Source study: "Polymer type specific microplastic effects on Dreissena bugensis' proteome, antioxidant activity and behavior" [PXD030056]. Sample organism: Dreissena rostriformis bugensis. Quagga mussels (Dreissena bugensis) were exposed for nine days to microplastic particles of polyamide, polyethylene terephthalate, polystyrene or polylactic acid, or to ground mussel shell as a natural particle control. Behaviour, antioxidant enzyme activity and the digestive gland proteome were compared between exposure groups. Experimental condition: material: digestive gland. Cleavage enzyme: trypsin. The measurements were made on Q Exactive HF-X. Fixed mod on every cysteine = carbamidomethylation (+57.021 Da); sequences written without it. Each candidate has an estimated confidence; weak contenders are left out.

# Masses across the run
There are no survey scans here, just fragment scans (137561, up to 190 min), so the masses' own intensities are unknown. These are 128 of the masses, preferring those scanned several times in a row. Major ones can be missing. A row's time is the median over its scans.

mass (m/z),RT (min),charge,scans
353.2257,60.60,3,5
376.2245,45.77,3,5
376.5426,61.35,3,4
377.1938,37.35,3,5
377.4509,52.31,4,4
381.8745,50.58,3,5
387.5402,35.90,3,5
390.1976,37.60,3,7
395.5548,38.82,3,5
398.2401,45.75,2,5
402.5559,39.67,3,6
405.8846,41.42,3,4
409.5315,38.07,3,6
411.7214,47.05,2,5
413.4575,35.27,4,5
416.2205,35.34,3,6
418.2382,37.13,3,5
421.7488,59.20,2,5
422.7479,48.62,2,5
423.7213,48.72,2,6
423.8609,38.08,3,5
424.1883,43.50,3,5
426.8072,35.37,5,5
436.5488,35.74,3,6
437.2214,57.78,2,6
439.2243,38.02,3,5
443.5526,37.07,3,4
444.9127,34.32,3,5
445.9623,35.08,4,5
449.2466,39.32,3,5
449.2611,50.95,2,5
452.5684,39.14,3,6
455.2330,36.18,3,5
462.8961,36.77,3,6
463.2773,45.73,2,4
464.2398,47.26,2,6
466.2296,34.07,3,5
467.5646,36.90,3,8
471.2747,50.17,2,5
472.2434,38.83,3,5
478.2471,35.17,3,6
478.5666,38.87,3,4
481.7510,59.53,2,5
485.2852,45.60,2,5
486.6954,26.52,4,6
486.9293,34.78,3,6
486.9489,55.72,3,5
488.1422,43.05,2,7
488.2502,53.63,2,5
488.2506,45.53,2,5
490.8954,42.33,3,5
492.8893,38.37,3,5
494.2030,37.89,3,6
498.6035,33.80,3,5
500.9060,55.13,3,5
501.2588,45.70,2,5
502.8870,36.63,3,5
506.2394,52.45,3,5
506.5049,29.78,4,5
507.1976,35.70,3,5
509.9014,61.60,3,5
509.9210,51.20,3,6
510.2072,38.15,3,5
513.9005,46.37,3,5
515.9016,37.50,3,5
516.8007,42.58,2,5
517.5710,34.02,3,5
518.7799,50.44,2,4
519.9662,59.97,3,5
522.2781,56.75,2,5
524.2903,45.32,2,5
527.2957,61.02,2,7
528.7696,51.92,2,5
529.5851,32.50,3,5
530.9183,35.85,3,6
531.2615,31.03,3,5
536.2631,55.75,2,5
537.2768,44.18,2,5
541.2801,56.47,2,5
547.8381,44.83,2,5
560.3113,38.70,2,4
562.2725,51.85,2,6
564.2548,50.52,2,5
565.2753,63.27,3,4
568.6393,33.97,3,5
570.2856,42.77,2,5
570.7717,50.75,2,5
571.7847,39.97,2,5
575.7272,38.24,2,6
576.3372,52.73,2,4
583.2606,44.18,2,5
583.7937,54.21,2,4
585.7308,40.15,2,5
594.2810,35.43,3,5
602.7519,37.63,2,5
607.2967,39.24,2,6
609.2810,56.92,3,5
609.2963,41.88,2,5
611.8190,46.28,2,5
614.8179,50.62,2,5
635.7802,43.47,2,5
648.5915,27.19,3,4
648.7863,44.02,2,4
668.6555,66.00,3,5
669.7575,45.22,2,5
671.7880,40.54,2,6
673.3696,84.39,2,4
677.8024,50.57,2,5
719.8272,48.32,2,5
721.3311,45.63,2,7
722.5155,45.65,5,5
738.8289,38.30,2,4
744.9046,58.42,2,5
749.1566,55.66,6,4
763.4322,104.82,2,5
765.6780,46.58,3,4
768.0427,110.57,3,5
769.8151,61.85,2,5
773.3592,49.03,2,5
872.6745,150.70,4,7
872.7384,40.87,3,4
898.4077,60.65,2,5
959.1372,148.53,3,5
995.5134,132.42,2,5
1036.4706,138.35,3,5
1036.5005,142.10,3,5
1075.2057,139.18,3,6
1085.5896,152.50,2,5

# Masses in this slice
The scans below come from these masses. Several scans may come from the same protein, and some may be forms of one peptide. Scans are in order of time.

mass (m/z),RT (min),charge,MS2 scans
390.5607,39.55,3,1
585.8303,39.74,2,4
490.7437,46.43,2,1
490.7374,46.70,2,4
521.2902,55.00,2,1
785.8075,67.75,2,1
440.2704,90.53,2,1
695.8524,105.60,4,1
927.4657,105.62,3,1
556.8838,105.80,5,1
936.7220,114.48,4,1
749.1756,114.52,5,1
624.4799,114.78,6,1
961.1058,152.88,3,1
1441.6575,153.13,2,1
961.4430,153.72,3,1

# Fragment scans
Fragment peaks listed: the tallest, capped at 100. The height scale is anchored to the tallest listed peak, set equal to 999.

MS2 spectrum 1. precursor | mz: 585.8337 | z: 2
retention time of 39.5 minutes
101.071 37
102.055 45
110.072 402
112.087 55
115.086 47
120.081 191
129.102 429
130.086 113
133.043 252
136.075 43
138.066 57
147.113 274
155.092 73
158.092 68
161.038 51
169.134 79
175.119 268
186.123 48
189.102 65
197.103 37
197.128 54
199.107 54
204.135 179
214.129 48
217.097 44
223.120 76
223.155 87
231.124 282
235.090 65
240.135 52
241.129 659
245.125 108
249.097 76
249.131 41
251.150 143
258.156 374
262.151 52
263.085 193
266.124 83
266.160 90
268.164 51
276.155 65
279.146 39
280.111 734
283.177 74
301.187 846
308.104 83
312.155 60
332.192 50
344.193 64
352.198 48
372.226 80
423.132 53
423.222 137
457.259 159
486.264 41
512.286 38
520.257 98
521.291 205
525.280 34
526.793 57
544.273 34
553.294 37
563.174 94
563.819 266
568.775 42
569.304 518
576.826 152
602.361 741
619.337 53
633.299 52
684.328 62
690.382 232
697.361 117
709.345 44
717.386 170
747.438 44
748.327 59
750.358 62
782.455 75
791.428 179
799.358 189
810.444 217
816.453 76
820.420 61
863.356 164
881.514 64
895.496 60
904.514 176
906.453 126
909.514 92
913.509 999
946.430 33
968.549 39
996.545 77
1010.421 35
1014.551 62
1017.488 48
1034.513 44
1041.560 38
Fragment ions:
102.055,imm. E
110.072,imm. H
120.081,imm. F
129.102,y1-H2O
130.086,y1-NH3
147.113,y1
249.131,b2-NH3
266.160,b2
276.155,y2
423.222,y3
512.286,b9++
521.291,y9++
576.826,parent-NH3++
690.382,y6
791.428,y7
904.514,y8
Interpretation: KHLTPAVFEK as its M+1 isotope (fairly high, 85%)
Protein: Arginine kinase (DPMN_052597, A0A9D4CLS7, Dreissena polymorpha)

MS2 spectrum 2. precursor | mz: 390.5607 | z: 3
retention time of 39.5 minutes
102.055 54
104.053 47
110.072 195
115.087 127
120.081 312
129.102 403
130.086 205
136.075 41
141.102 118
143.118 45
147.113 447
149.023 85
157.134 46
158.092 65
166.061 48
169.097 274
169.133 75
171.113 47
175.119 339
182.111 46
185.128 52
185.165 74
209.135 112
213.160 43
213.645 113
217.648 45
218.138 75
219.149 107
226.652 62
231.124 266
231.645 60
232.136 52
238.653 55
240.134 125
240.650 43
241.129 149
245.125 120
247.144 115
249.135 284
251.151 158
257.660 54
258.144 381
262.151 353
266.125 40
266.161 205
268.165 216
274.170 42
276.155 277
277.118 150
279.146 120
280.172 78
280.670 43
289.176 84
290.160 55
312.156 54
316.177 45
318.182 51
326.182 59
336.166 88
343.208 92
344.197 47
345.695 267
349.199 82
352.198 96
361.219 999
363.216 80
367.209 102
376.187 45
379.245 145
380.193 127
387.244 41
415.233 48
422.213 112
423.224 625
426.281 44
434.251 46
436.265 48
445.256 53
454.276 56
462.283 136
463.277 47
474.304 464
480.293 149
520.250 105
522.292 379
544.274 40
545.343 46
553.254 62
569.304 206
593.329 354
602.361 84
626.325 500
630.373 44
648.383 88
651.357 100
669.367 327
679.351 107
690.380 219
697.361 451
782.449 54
Fragment ions:
102.055,imm. E
110.072,imm. H
120.081,imm. F
129.102,y1-H2O
130.086,y1-NH3
147.113,y1
231.645,b4-H2O++
232.136,b4-NH3++
240.650,b4++
249.135,b2-NH3
258.144,y2-H2O
266.161,b2
268.165,internal PAV
276.155,y2
280.172,b5-H2O++
289.176,b5++
318.182,internal AVF
345.695,y6++
352.198,internal HLT
376.187,internal VFE
379.245,b3
415.233,internal PAVF
423.224,y3
462.283,b4-H2O
480.293,b4
522.292,y4
544.274,internal PAVFE
593.329,y5
630.373,b6-H2O
648.383,b6
690.380,y6
Interpretation: KHLTPAVFEK (high, 99%)
Protein: Arginine kinase (DPMN_052597, A0A9D4CLS7, Dreissena polymorpha)

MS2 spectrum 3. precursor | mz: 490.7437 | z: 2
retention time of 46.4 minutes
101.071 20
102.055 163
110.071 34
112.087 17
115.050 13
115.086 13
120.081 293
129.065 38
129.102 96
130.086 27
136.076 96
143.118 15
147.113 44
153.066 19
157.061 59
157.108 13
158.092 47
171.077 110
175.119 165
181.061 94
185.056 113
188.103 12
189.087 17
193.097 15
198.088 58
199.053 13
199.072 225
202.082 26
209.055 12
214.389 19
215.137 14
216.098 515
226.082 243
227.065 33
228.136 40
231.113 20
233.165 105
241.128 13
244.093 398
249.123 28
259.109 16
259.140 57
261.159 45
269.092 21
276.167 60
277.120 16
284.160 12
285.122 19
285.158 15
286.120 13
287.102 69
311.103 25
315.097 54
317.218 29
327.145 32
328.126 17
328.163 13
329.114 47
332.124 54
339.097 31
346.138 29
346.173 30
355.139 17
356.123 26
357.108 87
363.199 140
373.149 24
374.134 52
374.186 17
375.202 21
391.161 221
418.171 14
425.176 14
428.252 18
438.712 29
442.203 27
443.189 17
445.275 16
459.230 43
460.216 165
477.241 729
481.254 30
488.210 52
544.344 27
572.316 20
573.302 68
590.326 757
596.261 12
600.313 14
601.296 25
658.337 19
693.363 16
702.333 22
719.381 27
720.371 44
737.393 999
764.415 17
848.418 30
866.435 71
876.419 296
Fragment ions:
102.055,imm. E
112.087,imm. R-NH3
120.081,imm. F
157.108,y1-H2O
158.092,y1-NH3
171.077,internal ST-H2O
175.119,y1
189.087,internal ST
202.082,internal NS
216.098,a2
226.082,b2-H2O
227.065,b2-NH3
228.136,internal IN
233.165,internal FI-CO
244.093,b2
249.123,internal EF-CO
259.109,internal EF-H2O
259.140,y2-NH3
261.159,internal FI
276.167,y2
277.120,internal EF
346.173,y3-NH3
363.199,y3
373.149,b3-H2O
374.134,b3-NH3
375.202,internal FIN
391.161,b3
459.230,y4-H2O
460.216,y4-NH3
477.241,y4
572.316,y5-H2O
573.302,y5-NH3
590.326,y5
719.381,y6-H2O
720.371,y6-NH3
737.393,y6
866.435,y7
Interpretation: NEFINSTR (high, 99%)
Protein: Arginine kinase (DPMN_052597, A0A9D4CLS7, Dreissena polymorpha)

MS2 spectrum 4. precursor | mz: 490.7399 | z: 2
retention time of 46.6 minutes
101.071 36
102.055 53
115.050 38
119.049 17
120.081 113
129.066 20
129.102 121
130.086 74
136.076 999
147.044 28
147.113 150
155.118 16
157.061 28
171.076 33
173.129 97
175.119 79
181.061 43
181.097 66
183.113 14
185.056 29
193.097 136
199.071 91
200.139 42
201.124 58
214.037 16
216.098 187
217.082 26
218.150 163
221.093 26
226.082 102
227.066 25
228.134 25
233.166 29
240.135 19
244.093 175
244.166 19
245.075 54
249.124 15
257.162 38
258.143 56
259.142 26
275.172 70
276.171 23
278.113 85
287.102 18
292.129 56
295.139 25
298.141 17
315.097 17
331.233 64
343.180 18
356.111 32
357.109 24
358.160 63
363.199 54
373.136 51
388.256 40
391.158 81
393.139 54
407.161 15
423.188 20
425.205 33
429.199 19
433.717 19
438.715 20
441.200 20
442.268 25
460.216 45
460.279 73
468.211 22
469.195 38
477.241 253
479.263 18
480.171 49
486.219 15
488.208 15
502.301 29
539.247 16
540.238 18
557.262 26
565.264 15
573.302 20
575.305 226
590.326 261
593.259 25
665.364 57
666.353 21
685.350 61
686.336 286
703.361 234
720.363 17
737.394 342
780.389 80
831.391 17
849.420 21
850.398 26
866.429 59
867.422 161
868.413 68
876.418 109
Same precursor as scan 3 and at about the same time. The peaks in common include that scan's b2, b3, y1, y3, y4, y5, y6 and y7.
Fragment ions:
102.055,imm. E
120.081,imm. F
175.119,y1
216.098,a2
226.082,b2-H2O
227.066,b2-NH3
244.093,b2
259.142,y2-NH3
363.199,y3
391.158,b3
425.205,y7-NH3++
433.717,y7++
460.216,y4-NH3
477.241,y4
573.302,y5-NH3
590.326,y5
720.363,y6-NH3
737.394,y6
866.429,y7
Interpretation: NEFINSTR (fairly high, 90%)
Protein: Arginine kinase (DPMN_052597, A0A9D4CLS7, Dreissena polymorpha)

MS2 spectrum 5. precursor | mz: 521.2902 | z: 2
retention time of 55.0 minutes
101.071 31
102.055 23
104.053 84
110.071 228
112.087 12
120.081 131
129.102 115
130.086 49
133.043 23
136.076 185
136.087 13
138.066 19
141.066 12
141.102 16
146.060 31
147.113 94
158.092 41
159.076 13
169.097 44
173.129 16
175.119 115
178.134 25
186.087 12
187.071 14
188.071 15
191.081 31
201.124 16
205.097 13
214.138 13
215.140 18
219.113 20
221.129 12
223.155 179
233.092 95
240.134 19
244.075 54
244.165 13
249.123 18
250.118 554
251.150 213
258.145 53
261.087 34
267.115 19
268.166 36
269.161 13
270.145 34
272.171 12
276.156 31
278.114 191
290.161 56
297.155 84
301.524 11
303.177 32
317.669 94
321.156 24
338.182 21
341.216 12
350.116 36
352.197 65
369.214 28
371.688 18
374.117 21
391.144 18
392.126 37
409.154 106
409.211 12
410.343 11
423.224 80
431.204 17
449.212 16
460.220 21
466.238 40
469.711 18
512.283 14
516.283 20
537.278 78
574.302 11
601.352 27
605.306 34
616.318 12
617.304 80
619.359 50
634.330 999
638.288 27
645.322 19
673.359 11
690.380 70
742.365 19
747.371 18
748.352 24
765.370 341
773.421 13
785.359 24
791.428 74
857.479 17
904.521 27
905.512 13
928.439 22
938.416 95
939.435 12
Against scan 2, this peptide measures about 128.09 Da lighter. The peaks in common include scan 2's y1, y2, y3 and y6. Shifted by that mass: scan 2's b3 to 251.150 (b2 here), b4 to 352.197 (b3 here).
Fragment ions:
102.055,imm. E
110.071,imm. H
120.081,imm. F
129.102,y1-H2O
130.086,y1-NH3
147.113,y1
223.155,a2
251.150,b2
258.145,y2-H2O
268.166,internal PAV
270.145,internal TPA
276.156,y2
352.197,b3
369.214,internal TPAV
423.224,y3
512.283,parent-H2O++
601.352,b6-H2O
619.359,b6
673.359,y6-NH3
690.380,y6
773.421,y7-H2O
791.428,y7
904.521,y8
Interpretation: HLTPAVFEK (high, 99%)
Protein: Arginine kinase (DPMN_052597, A0A9D4CLS7, Dreissena polymorpha)

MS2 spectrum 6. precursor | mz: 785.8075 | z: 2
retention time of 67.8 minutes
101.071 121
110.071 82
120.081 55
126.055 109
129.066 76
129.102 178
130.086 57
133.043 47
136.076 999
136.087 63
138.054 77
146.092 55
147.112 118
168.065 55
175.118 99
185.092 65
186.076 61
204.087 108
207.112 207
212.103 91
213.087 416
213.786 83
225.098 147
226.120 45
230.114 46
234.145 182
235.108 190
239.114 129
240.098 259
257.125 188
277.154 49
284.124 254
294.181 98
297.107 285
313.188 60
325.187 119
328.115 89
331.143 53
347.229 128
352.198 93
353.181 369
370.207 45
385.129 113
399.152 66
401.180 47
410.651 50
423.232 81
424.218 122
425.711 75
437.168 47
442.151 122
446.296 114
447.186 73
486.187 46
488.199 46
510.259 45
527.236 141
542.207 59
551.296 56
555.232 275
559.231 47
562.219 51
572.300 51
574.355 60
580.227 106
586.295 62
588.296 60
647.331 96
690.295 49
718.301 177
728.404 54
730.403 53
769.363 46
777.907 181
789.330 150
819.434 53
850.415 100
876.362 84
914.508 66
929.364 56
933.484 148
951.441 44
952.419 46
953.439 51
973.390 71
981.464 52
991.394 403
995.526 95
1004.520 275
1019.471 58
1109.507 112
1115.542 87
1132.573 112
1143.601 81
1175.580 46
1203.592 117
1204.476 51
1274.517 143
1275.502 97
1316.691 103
Fragment ions:
110.071,imm. H
133.043,imm. C(cam)
136.076,imm. Y
225.098,b2
284.124,internal PDA
297.107,y2
328.115,internal DPD
331.143,internal CGI
385.129,b3
399.152,internal DPDA
437.168,internal YASD
442.151,b4
447.186,internal PDAY
527.236,a5
555.232,b5
562.219,y5-H2O
580.227,y5
718.301,b6
789.330,b7
876.362,b8
973.390,b9-H2O
991.394,b9
1274.517,b12
Interpretation: SHCGIYASDPDAYD (high, 99%)
Protein: Arginine kinase (DPMN_052597, A0A9D4CLS7, Dreissena polymorpha)

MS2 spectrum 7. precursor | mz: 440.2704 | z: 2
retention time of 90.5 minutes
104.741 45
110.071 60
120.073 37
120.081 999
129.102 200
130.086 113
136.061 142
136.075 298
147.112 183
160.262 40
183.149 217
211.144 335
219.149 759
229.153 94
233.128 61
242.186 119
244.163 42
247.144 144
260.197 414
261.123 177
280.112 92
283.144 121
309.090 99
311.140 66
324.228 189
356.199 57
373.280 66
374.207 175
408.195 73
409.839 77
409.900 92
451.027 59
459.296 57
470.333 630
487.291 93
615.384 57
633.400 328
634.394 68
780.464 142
Fragment ions:
120.081,imm. F
129.102,y1-H2O
130.086,y1-NH3
136.075,imm. Y
147.112,y1
183.149,internal PI-CO
211.144,internal PI
219.149,a2
233.128,internal YP-CO
242.186,y2-H2O
247.144,b2
260.197,y2
261.123,internal YP
283.144,internal FY-CO
311.140,internal FY
324.228,internal PIL
373.280,y3
374.207,internal YPI
470.333,y4
487.291,internal YPIL
633.400,y5
780.464,y6
Interpretation: VFYPILK (high, 99%)
Protein: Arginine kinase (DPMN_052597, A0A9D4CLS7, Dreissena polymorpha)

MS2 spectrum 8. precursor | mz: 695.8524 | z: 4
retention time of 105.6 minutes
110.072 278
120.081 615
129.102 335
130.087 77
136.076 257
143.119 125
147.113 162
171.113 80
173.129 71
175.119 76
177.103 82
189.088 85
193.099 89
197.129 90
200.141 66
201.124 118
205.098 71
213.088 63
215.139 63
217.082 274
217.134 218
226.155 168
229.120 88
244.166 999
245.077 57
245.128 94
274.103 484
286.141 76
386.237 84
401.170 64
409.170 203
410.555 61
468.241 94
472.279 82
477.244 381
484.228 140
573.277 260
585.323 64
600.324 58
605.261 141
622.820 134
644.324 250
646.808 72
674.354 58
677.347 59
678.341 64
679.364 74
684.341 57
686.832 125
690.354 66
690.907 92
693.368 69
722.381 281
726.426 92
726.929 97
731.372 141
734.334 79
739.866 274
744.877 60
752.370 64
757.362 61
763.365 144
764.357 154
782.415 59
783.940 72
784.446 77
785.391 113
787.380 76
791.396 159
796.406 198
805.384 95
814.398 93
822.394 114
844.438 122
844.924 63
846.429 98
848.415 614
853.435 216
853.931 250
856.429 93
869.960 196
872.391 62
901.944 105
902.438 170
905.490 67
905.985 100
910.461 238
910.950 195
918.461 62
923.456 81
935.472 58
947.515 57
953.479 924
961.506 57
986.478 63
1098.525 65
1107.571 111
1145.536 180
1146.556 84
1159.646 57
Fragment ions:
110.072,imm. H
120.081,imm. F
129.102,y1-H2O
130.087,y1-NH3
147.113,y1
226.155,y2-H2O
244.166,y2
286.141,internal GDL
472.279,y4
477.244,internal LEHP
585.323,b5
644.324,y6
722.381,b6
739.866,b13++
791.396,y7
796.406,b14++
844.438,b15-H2O++
844.924,b15-NH3++
846.429,b23+++
848.415,y8
853.435,b15++
853.931,b15++ M+1
901.944,b16-NH3++
902.438,b16-NH3++ M+1
910.461,b16++
947.515,b8
961.506,y9
1098.525,y20++
1146.556,b21-NH3++
Interpretation: VDKLEHPKPDFGDLNNLGFGDLDPK (high, 99%)
Protein: Arginine kinase (DPMN_052597, A0A9D4CLS7, Dreissena polymorpha)

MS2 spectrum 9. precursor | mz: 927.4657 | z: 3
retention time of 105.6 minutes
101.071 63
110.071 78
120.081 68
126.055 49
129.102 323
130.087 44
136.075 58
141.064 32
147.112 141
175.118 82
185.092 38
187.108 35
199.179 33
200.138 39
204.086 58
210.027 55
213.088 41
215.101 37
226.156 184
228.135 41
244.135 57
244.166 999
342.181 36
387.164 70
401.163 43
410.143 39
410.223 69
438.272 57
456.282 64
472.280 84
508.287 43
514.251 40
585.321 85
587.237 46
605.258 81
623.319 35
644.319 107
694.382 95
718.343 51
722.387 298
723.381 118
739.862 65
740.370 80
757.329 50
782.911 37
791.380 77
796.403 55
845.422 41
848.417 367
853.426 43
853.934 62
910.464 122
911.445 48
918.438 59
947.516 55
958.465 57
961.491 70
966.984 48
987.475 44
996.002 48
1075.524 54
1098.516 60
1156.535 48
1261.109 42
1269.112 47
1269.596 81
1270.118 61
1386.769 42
The same neutral mass as scan 8, at another charge and at about the same time. The peaks in common include scan 8's y1, y2, y4, y6, y7, y8, y9 and y20++.
Fragment ions:
110.071,imm. H
120.081,imm. F
129.102,y1-H2O
130.087,y1-NH3
147.112,y1
185.092,internal PD-CO
187.108,a2
200.138,internal LN-CO
213.088,internal PD
215.101,b2
226.156,y2-H2O
228.135,internal LN
244.166,y2
401.163,internal GDLD
410.223,b7++
438.272,b4-H2O
456.282,b4
472.280,y4
508.287,internal KLEH
585.321,b5
644.319,y6
694.382,a6
722.387,b6
739.862,b13++
740.370,b13++ M+1
791.380,y7
796.403,b14++
848.417,y8
853.426,b15++
853.934,b15++ M+1
910.464,b16++
947.516,b8
958.465,b17-NH3++
961.491,y9
966.984,b17++
1075.524,y10
1098.516,y20++
1269.112,b23++
Interpretation: VDKLEHPKPDFGDLNNLGFGDLDPK (high, 99%)
Protein: Arginine kinase (DPMN_052597, A0A9D4CLS7, Dreissena polymorpha)

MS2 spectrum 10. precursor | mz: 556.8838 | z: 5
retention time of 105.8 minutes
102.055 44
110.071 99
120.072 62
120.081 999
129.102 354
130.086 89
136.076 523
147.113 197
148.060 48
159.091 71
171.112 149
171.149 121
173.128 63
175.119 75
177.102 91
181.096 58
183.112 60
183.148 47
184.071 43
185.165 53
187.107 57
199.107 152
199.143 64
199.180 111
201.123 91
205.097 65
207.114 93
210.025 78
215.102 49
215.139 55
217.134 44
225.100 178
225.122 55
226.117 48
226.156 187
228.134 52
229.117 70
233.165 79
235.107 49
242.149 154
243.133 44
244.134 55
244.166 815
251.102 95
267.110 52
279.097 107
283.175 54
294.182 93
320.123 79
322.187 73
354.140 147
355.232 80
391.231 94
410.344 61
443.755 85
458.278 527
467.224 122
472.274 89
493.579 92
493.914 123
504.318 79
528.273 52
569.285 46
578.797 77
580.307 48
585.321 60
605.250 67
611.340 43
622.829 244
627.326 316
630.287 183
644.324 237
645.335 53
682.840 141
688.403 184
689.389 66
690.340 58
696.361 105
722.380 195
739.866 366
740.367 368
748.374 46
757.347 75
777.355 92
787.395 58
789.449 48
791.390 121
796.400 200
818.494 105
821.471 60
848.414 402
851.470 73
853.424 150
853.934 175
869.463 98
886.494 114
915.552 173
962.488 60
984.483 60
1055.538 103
The same neutral mass as scan 8, at another charge and at about the same time. Shared peaks include scan 8's b14++, b15++, y1, y2, y4, y6, y7 and y8.
Fragment ions:
102.055,imm. E
110.071,imm. H
120.081,imm. F
129.102,y1-H2O
130.086,y1-NH3
147.113,y1
187.107,a2
215.102,b2
226.156,y2-H2O
244.166,y2
320.123,internal DFG
472.274,y4
493.579,b13+++
493.914,b13+++ M+1
569.285,b15+++
580.307,b10++
585.321,b5
644.324,y6
645.335,b11-NH3++
722.380,b6
739.866,b13++
740.367,b13++ M+1
787.395,b14-H2O++
791.390,y7
796.400,b14++
848.414,y8
853.424,b15++
853.934,b15++ M+1
Interpretation: VDKLEHPKPDFGDLNNLGFGDLDPK (high, 99%)
Protein: Arginine kinase (DPMN_052597, A0A9D4CLS7, Dreissena polymorpha)

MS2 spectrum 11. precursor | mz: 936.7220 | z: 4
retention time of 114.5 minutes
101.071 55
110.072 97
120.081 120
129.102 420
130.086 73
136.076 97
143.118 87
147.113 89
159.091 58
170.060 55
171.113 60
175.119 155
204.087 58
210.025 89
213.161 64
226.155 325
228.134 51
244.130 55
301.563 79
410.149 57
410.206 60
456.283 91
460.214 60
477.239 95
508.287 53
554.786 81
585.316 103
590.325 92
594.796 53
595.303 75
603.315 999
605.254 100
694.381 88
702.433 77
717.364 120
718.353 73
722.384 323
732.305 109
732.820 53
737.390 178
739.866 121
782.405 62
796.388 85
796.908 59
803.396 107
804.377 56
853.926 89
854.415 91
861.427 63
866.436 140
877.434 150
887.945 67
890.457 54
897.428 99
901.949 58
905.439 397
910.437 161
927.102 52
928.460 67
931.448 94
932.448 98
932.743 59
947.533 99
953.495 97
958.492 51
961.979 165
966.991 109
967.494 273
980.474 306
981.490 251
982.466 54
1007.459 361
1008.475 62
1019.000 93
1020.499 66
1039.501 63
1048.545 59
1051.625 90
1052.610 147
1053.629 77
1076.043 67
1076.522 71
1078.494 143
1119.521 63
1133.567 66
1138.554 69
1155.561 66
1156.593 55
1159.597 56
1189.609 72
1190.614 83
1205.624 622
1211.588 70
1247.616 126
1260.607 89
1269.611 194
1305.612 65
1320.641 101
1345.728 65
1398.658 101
Fragment ions:
110.072,imm. H
120.081,imm. F
143.118,internal LG-CO
171.113,internal LG
175.119,y1
226.155,internal PK
228.134,internal NL
244.130,internal DK
456.283,b4
460.214,y4-NH3
477.239,y4
508.287,internal KLEH
554.786,y9++
585.316,b5
590.325,y5
594.796,y10-NH3++
595.303,y10-NH3++ M+1
603.315,y10++
717.364,y12++
722.384,b6
737.390,y6
739.866,b13++
803.396,y14++
853.926,b15++
866.436,y7
901.949,b16-H2O++
905.439,y16++
947.533,b8
958.492,b17-H2O++
961.979,y17++
967.494,b17++
980.474,y8
1019.000,y18++
1076.522,y19++
1155.561,b21++
1159.597,b10
1205.624,y10
1260.607,b23-H2O++
1269.611,b23++
1320.641,y11
1398.658,y25++
Interpretation: VDKLEHPKPDFGDLN[Deamidated]NLGFGDLDPKNEFINSTR as its M+1 isotope (low, 45%) or VDKLEHPKPDFGDLNNLGFGDLDPKNEFINSTR as its M+2 isotope (low, 40%)
The extra dalton could be deamidation or an isotope peak.
Protein: Arginine kinase (DPMN_052597, A0A9D4CLS7, Dreissena polymorpha)

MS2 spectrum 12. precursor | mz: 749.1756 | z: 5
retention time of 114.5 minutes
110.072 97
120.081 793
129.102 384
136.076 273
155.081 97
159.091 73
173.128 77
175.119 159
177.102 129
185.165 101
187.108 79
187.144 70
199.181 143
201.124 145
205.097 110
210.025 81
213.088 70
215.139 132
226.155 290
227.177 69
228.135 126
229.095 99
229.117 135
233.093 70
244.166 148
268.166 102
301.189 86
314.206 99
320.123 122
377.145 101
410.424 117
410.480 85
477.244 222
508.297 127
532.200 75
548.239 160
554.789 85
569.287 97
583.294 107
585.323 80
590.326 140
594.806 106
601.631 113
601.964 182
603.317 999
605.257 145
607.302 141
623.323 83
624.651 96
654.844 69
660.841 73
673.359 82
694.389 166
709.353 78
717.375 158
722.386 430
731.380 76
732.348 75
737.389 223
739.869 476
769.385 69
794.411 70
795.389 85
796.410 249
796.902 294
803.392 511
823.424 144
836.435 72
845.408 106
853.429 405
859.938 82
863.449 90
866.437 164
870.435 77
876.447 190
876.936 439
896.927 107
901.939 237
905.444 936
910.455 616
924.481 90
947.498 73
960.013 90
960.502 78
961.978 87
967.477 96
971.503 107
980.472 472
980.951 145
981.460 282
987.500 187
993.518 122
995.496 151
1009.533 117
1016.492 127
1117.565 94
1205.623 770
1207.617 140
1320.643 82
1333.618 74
Relative to scan 10, the neutral mass is about 961.46 Da heavier. Recurring here: scan 10's b5, b6, b13++, b14++, b15++ and b15+++. Shifted by that mass: scan 10's y2 to 1205.623 (y10 here).
Fragment ions:
110.072,imm. H
120.081,imm. F
175.119,y1
177.102,internal FG-CO
187.108,a2
201.124,internal DL-CO
205.097,internal FG
213.088,internal PD
226.155,internal PK
228.135,internal LN
229.095,internal NN
229.117,internal DL
320.123,internal DFG
377.145,internal GFGD
477.244,y4
532.200,internal PDFGD
554.789,y9++
569.287,b15+++
585.323,b5
590.326,y5
594.806,y10-NH3++
603.317,y10++
607.302,b16+++
660.841,y11++
673.359,b12-H2O++
694.389,a6
717.375,y12++
722.386,b6
737.389,y6
739.869,b13++
796.410,b14++
803.392,y14++
853.429,b15++
866.437,y7
876.936,y15++
896.927,y16-NH3++
901.939,b16-NH3++
905.444,y16++
910.455,b16++
961.978,y17++
980.472,y8
995.496,b18++
1205.623,y10
1320.643,y11
Interpretation: VDKLEHPKPDFGDLNNLGFGDLDPKNEFINSTR (high, 99%)
Protein: Arginine kinase (DPMN_052597, A0A9D4CLS7, Dreissena polymorpha)

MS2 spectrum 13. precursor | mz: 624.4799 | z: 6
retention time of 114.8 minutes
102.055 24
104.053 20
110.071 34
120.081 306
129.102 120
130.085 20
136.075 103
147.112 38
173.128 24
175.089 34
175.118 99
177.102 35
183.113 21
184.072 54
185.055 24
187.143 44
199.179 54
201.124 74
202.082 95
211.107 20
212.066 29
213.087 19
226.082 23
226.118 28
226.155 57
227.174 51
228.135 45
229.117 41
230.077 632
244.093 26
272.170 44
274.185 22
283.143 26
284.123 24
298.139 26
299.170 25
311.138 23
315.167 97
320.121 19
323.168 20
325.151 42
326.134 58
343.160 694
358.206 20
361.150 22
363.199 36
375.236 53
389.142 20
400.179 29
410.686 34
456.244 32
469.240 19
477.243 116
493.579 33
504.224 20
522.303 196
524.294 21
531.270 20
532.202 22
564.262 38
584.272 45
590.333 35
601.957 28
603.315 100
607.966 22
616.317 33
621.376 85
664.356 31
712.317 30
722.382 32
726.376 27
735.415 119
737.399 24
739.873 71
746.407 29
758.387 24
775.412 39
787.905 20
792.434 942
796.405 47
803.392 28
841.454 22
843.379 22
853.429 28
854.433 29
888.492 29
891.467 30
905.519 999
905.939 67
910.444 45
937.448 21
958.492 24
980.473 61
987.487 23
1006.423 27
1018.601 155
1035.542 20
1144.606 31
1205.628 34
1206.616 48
Same neutral mass as scan 12, at another charge and at about the same time. Shared peaks include scan 12's y1, y4, y5, y6, y8, y10, y10++ and y14++.
Fragment ions:
102.055,imm. E
110.071,imm. H
120.081,imm. F
175.118,y1
363.199,y3
477.243,y4
493.579,b13+++
531.270,b14+++
590.333,y5
603.315,y10++
607.966,y32^6
722.382,b6
737.399,y6
739.873,b13++
787.905,b14-NH3++
796.405,b14++
803.392,y14++
853.429,b15++
910.444,b16++
958.492,b17-NH3++
980.473,y8
1205.628,y10
Interpretation: VDKLEHPKPDFGDLNNLGFGDLDPKNEFINSTR (fairly high, 90%)
Protein: Arginine kinase (DPMN_052597, A0A9D4CLS7, Dreissena polymorpha)

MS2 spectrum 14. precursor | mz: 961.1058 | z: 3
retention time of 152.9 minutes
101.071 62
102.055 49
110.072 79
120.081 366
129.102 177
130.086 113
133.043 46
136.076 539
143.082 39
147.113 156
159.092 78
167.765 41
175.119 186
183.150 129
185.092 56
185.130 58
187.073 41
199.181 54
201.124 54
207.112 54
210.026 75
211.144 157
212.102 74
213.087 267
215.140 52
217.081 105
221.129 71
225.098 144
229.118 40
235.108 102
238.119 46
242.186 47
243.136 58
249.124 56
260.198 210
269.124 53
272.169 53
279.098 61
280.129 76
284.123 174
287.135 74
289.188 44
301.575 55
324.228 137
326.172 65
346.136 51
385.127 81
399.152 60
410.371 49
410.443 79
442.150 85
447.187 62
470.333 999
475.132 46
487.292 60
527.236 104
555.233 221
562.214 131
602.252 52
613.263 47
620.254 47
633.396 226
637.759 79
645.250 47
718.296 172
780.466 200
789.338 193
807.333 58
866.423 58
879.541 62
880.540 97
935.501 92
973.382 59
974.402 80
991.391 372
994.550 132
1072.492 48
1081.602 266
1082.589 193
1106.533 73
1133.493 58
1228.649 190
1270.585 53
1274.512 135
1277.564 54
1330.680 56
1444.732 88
Against scan 6, this peptide measures about 1310.70 Da heavier. Shared peaks include scan 6's b2, b3, b4, b5, b6, b7, b9 and b12.
Fragment ions:
110.072,imm. H
120.081,imm. F
129.102,y1-H2O
130.086,y1-NH3
133.043,imm. C(cam)
136.076,imm. Y
147.113,y1
183.150,internal PI-CO
185.092,internal DP-CO
187.073,internal DA
207.112,internal YA-CO
211.144,internal PI
213.087,internal DP
217.081,internal DT
221.129,internal TF-CO
225.098,b2
235.108,internal YA
242.186,y2-H2O
249.124,internal TF
260.198,y2
279.098,internal YD
284.123,internal PDA
324.228,internal PIL
385.127,b3
399.152,internal DPDA
442.150,b4
447.187,internal PDAY
470.333,y4
487.292,internal YPIL
527.236,a5
555.233,b5
562.214,internal PDAYD
633.396,y5
637.759,b12++
718.296,b6
780.466,y6
789.338,b7
879.541,y7
973.382,b9-H2O
991.391,b9
994.550,y8
1081.602,y9
1228.649,y10
1274.512,b12
1444.732,y12
Interpretation: SHCGIYASDPDAYDTFSDVFYPILK (high, 99%)
Protein: Arginine kinase (DPMN_052597, A0A9D4CLS7, Dreissena polymorpha)

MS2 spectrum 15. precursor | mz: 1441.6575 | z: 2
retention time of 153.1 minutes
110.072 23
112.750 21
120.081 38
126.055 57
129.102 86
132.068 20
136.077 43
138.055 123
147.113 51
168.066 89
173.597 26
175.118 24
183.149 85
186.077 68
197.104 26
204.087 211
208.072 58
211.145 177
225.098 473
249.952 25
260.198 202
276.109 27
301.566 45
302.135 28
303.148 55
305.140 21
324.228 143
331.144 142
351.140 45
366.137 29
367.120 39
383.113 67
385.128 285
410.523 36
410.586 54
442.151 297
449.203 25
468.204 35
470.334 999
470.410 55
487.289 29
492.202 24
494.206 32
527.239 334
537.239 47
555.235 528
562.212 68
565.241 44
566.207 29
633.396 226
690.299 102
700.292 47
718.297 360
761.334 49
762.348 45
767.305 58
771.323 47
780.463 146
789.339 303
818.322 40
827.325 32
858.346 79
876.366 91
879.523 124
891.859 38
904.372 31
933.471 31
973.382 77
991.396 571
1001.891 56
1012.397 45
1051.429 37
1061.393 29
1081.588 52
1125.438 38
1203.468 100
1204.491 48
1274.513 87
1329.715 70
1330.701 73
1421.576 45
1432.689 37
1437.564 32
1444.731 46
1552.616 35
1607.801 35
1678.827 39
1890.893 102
Fragment ions:
110.072,imm. H
120.081,imm. F
129.102,y1-H2O
136.077,imm. Y
147.113,y1
183.149,internal PI-CO
197.104,a2
211.145,internal PI
225.098,b2
260.198,y2
302.135,internal SDV
324.228,internal PIL
331.144,internal CGI
367.120,b3-H2O
385.128,b3
442.151,b4
449.203,internal FSDV
468.204,internal HCGI
470.334,y4
487.289,internal YPIL
494.206,internal CGIY
527.239,a5
555.235,b5
562.212,internal PDAYD
633.396,y5
690.299,a6
700.292,b6-H2O
718.297,b6
771.323,b7-H2O
780.463,y6
789.339,b7
818.322,b15-H2O++
827.325,b15++
858.346,b8-H2O
876.366,b8
879.523,y7
891.859,b16-H2O++
973.382,b9-H2O
991.396,b9
1001.891,b18++
1051.429,b19++
1081.588,y9
1203.468,b11
1274.513,b12
1329.715,y11
1437.564,b13
1444.731,y12
1552.616,b14
1607.801,y13
1678.827,y14
1890.893,y16
Interpretation: SHCGIYASDPDAYDTFSDVFYPILK as its M+1 isotope (high, 99%)
Protein: Arginine kinase (DPMN_052597, A0A9D4CLS7, Dreissena polymorpha)

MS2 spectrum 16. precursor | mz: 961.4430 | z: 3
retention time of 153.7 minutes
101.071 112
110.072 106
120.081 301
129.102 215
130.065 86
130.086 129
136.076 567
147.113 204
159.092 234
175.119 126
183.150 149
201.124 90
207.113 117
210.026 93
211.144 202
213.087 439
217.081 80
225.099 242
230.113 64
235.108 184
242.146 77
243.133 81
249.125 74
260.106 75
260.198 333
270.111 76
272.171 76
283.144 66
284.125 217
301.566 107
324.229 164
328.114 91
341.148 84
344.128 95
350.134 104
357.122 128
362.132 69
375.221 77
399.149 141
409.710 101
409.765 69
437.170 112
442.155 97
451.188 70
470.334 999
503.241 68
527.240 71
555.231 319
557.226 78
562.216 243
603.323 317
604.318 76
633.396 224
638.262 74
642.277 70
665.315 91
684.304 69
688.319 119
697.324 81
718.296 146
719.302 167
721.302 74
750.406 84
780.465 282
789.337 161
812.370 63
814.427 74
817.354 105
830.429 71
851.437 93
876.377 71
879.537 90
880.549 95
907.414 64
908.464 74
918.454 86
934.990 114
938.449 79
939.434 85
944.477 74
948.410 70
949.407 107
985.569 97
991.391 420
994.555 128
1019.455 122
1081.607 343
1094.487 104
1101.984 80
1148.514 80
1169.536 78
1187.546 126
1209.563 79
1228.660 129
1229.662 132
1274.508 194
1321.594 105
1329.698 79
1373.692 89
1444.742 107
Fragment ions:
110.072,imm. H
120.081,imm. F
129.102,y1-H2O
130.086,y1-NH3
136.076,imm. Y
147.113,y1
183.150,internal PI-CO
207.113,internal YA-CO
211.144,internal PI
213.087,internal DP
217.081,internal DT
225.099,b2
235.108,internal YA
249.125,internal TF
260.198,y2
284.125,internal PDA
324.229,internal PIL
328.114,internal DPD
350.134,internal DAY
399.149,internal DPDA
437.170,internal YASD
442.155,b4
470.334,y4
527.240,a5
555.231,b5
562.216,internal PDAYD
633.396,y5
718.296,b6
719.302,b13++
780.465,y6
789.337,b7
876.377,b8
879.537,y7
991.391,b9
994.555,y8
1081.607,y9
1228.660,y10
1229.662,y10 M+1
1274.508,b12
1329.698,y11
1444.742,y12
Interpretation: SHCGIYASDPDAYDTFSDVFYPILK as its M+1 isotope (high, 99%)
Protein: Arginine kinase (DPMN_052597, A0A9D4CLS7, Dreissena polymorpha)

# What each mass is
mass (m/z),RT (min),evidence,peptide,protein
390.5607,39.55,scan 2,KHLTPAVFEK,Arginine kinase (A0A9D4CLS7)
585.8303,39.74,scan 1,KHLTPAVFEK as its M+1 isotope,Arginine kinase (A0A9D4CLS7)
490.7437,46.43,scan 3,NEFINSTR,Arginine kinase (A0A9D4CLS7)
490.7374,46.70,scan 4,NEFINSTR,Arginine kinase (A0A9D4CLS7)
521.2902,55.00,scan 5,HLTPAVFEK,Arginine kinase (A0A9D4CLS7)
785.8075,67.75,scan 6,SHCGIYASDPDAYD,Arginine kinase (A0A9D4CLS7)
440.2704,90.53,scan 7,VFYPILK,Arginine kinase (A0A9D4CLS7)
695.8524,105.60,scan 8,VDKLEHPKPDFGDLNNLGFGDLDPK,Arginine kinase (A0A9D4CLS7)
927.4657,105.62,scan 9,VDKLEHPKPDFGDLNNLGFGDLDPK,Arginine kinase (A0A9D4CLS7)
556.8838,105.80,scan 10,VDKLEHPKPDFGDLNNLGFGDLDPK,Arginine kinase (A0A9D4CLS7)
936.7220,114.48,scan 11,VDKLEHPKPDFGDLN[Deamidated]NLGFGDLDPKNEFINSTR as its M+1 isotope (uncertain),Arginine kinase (A0A9D4CLS7)
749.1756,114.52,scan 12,VDKLEHPKPDFGDLNNLGFGDLDPKNEFINSTR,Arginine kinase (A0A9D4CLS7)
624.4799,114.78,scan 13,VDKLEHPKPDFGDLNNLGFGDLDPKNEFINSTR,Arginine kinase (A0A9D4CLS7)
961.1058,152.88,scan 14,SHCGIYASDPDAYDTFSDVFYPILK,Arginine kinase (A0A9D4CLS7)
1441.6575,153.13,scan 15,SHCGIYASDPDAYDTFSDVFYPILK as its M+1 isotope,Arginine kinase (A0A9D4CLS7)
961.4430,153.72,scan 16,SHCGIYASDPDAYDTFSDVFYPILK as its M+1 isotope,Arginine kinase (A0A9D4CLS7)

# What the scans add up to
- Scans 1, 2, 3, 4, 5, 6, 7, 8, 9, 10, 11, 12, 13, 14, 15 and 16: 8 peptides of Arginine kinase (DPMN_052597, A0A9D4CLS7, Dreissena polymorpha). These scans cover residues 24-33, 58-82 and 87-119 of its 354 residues.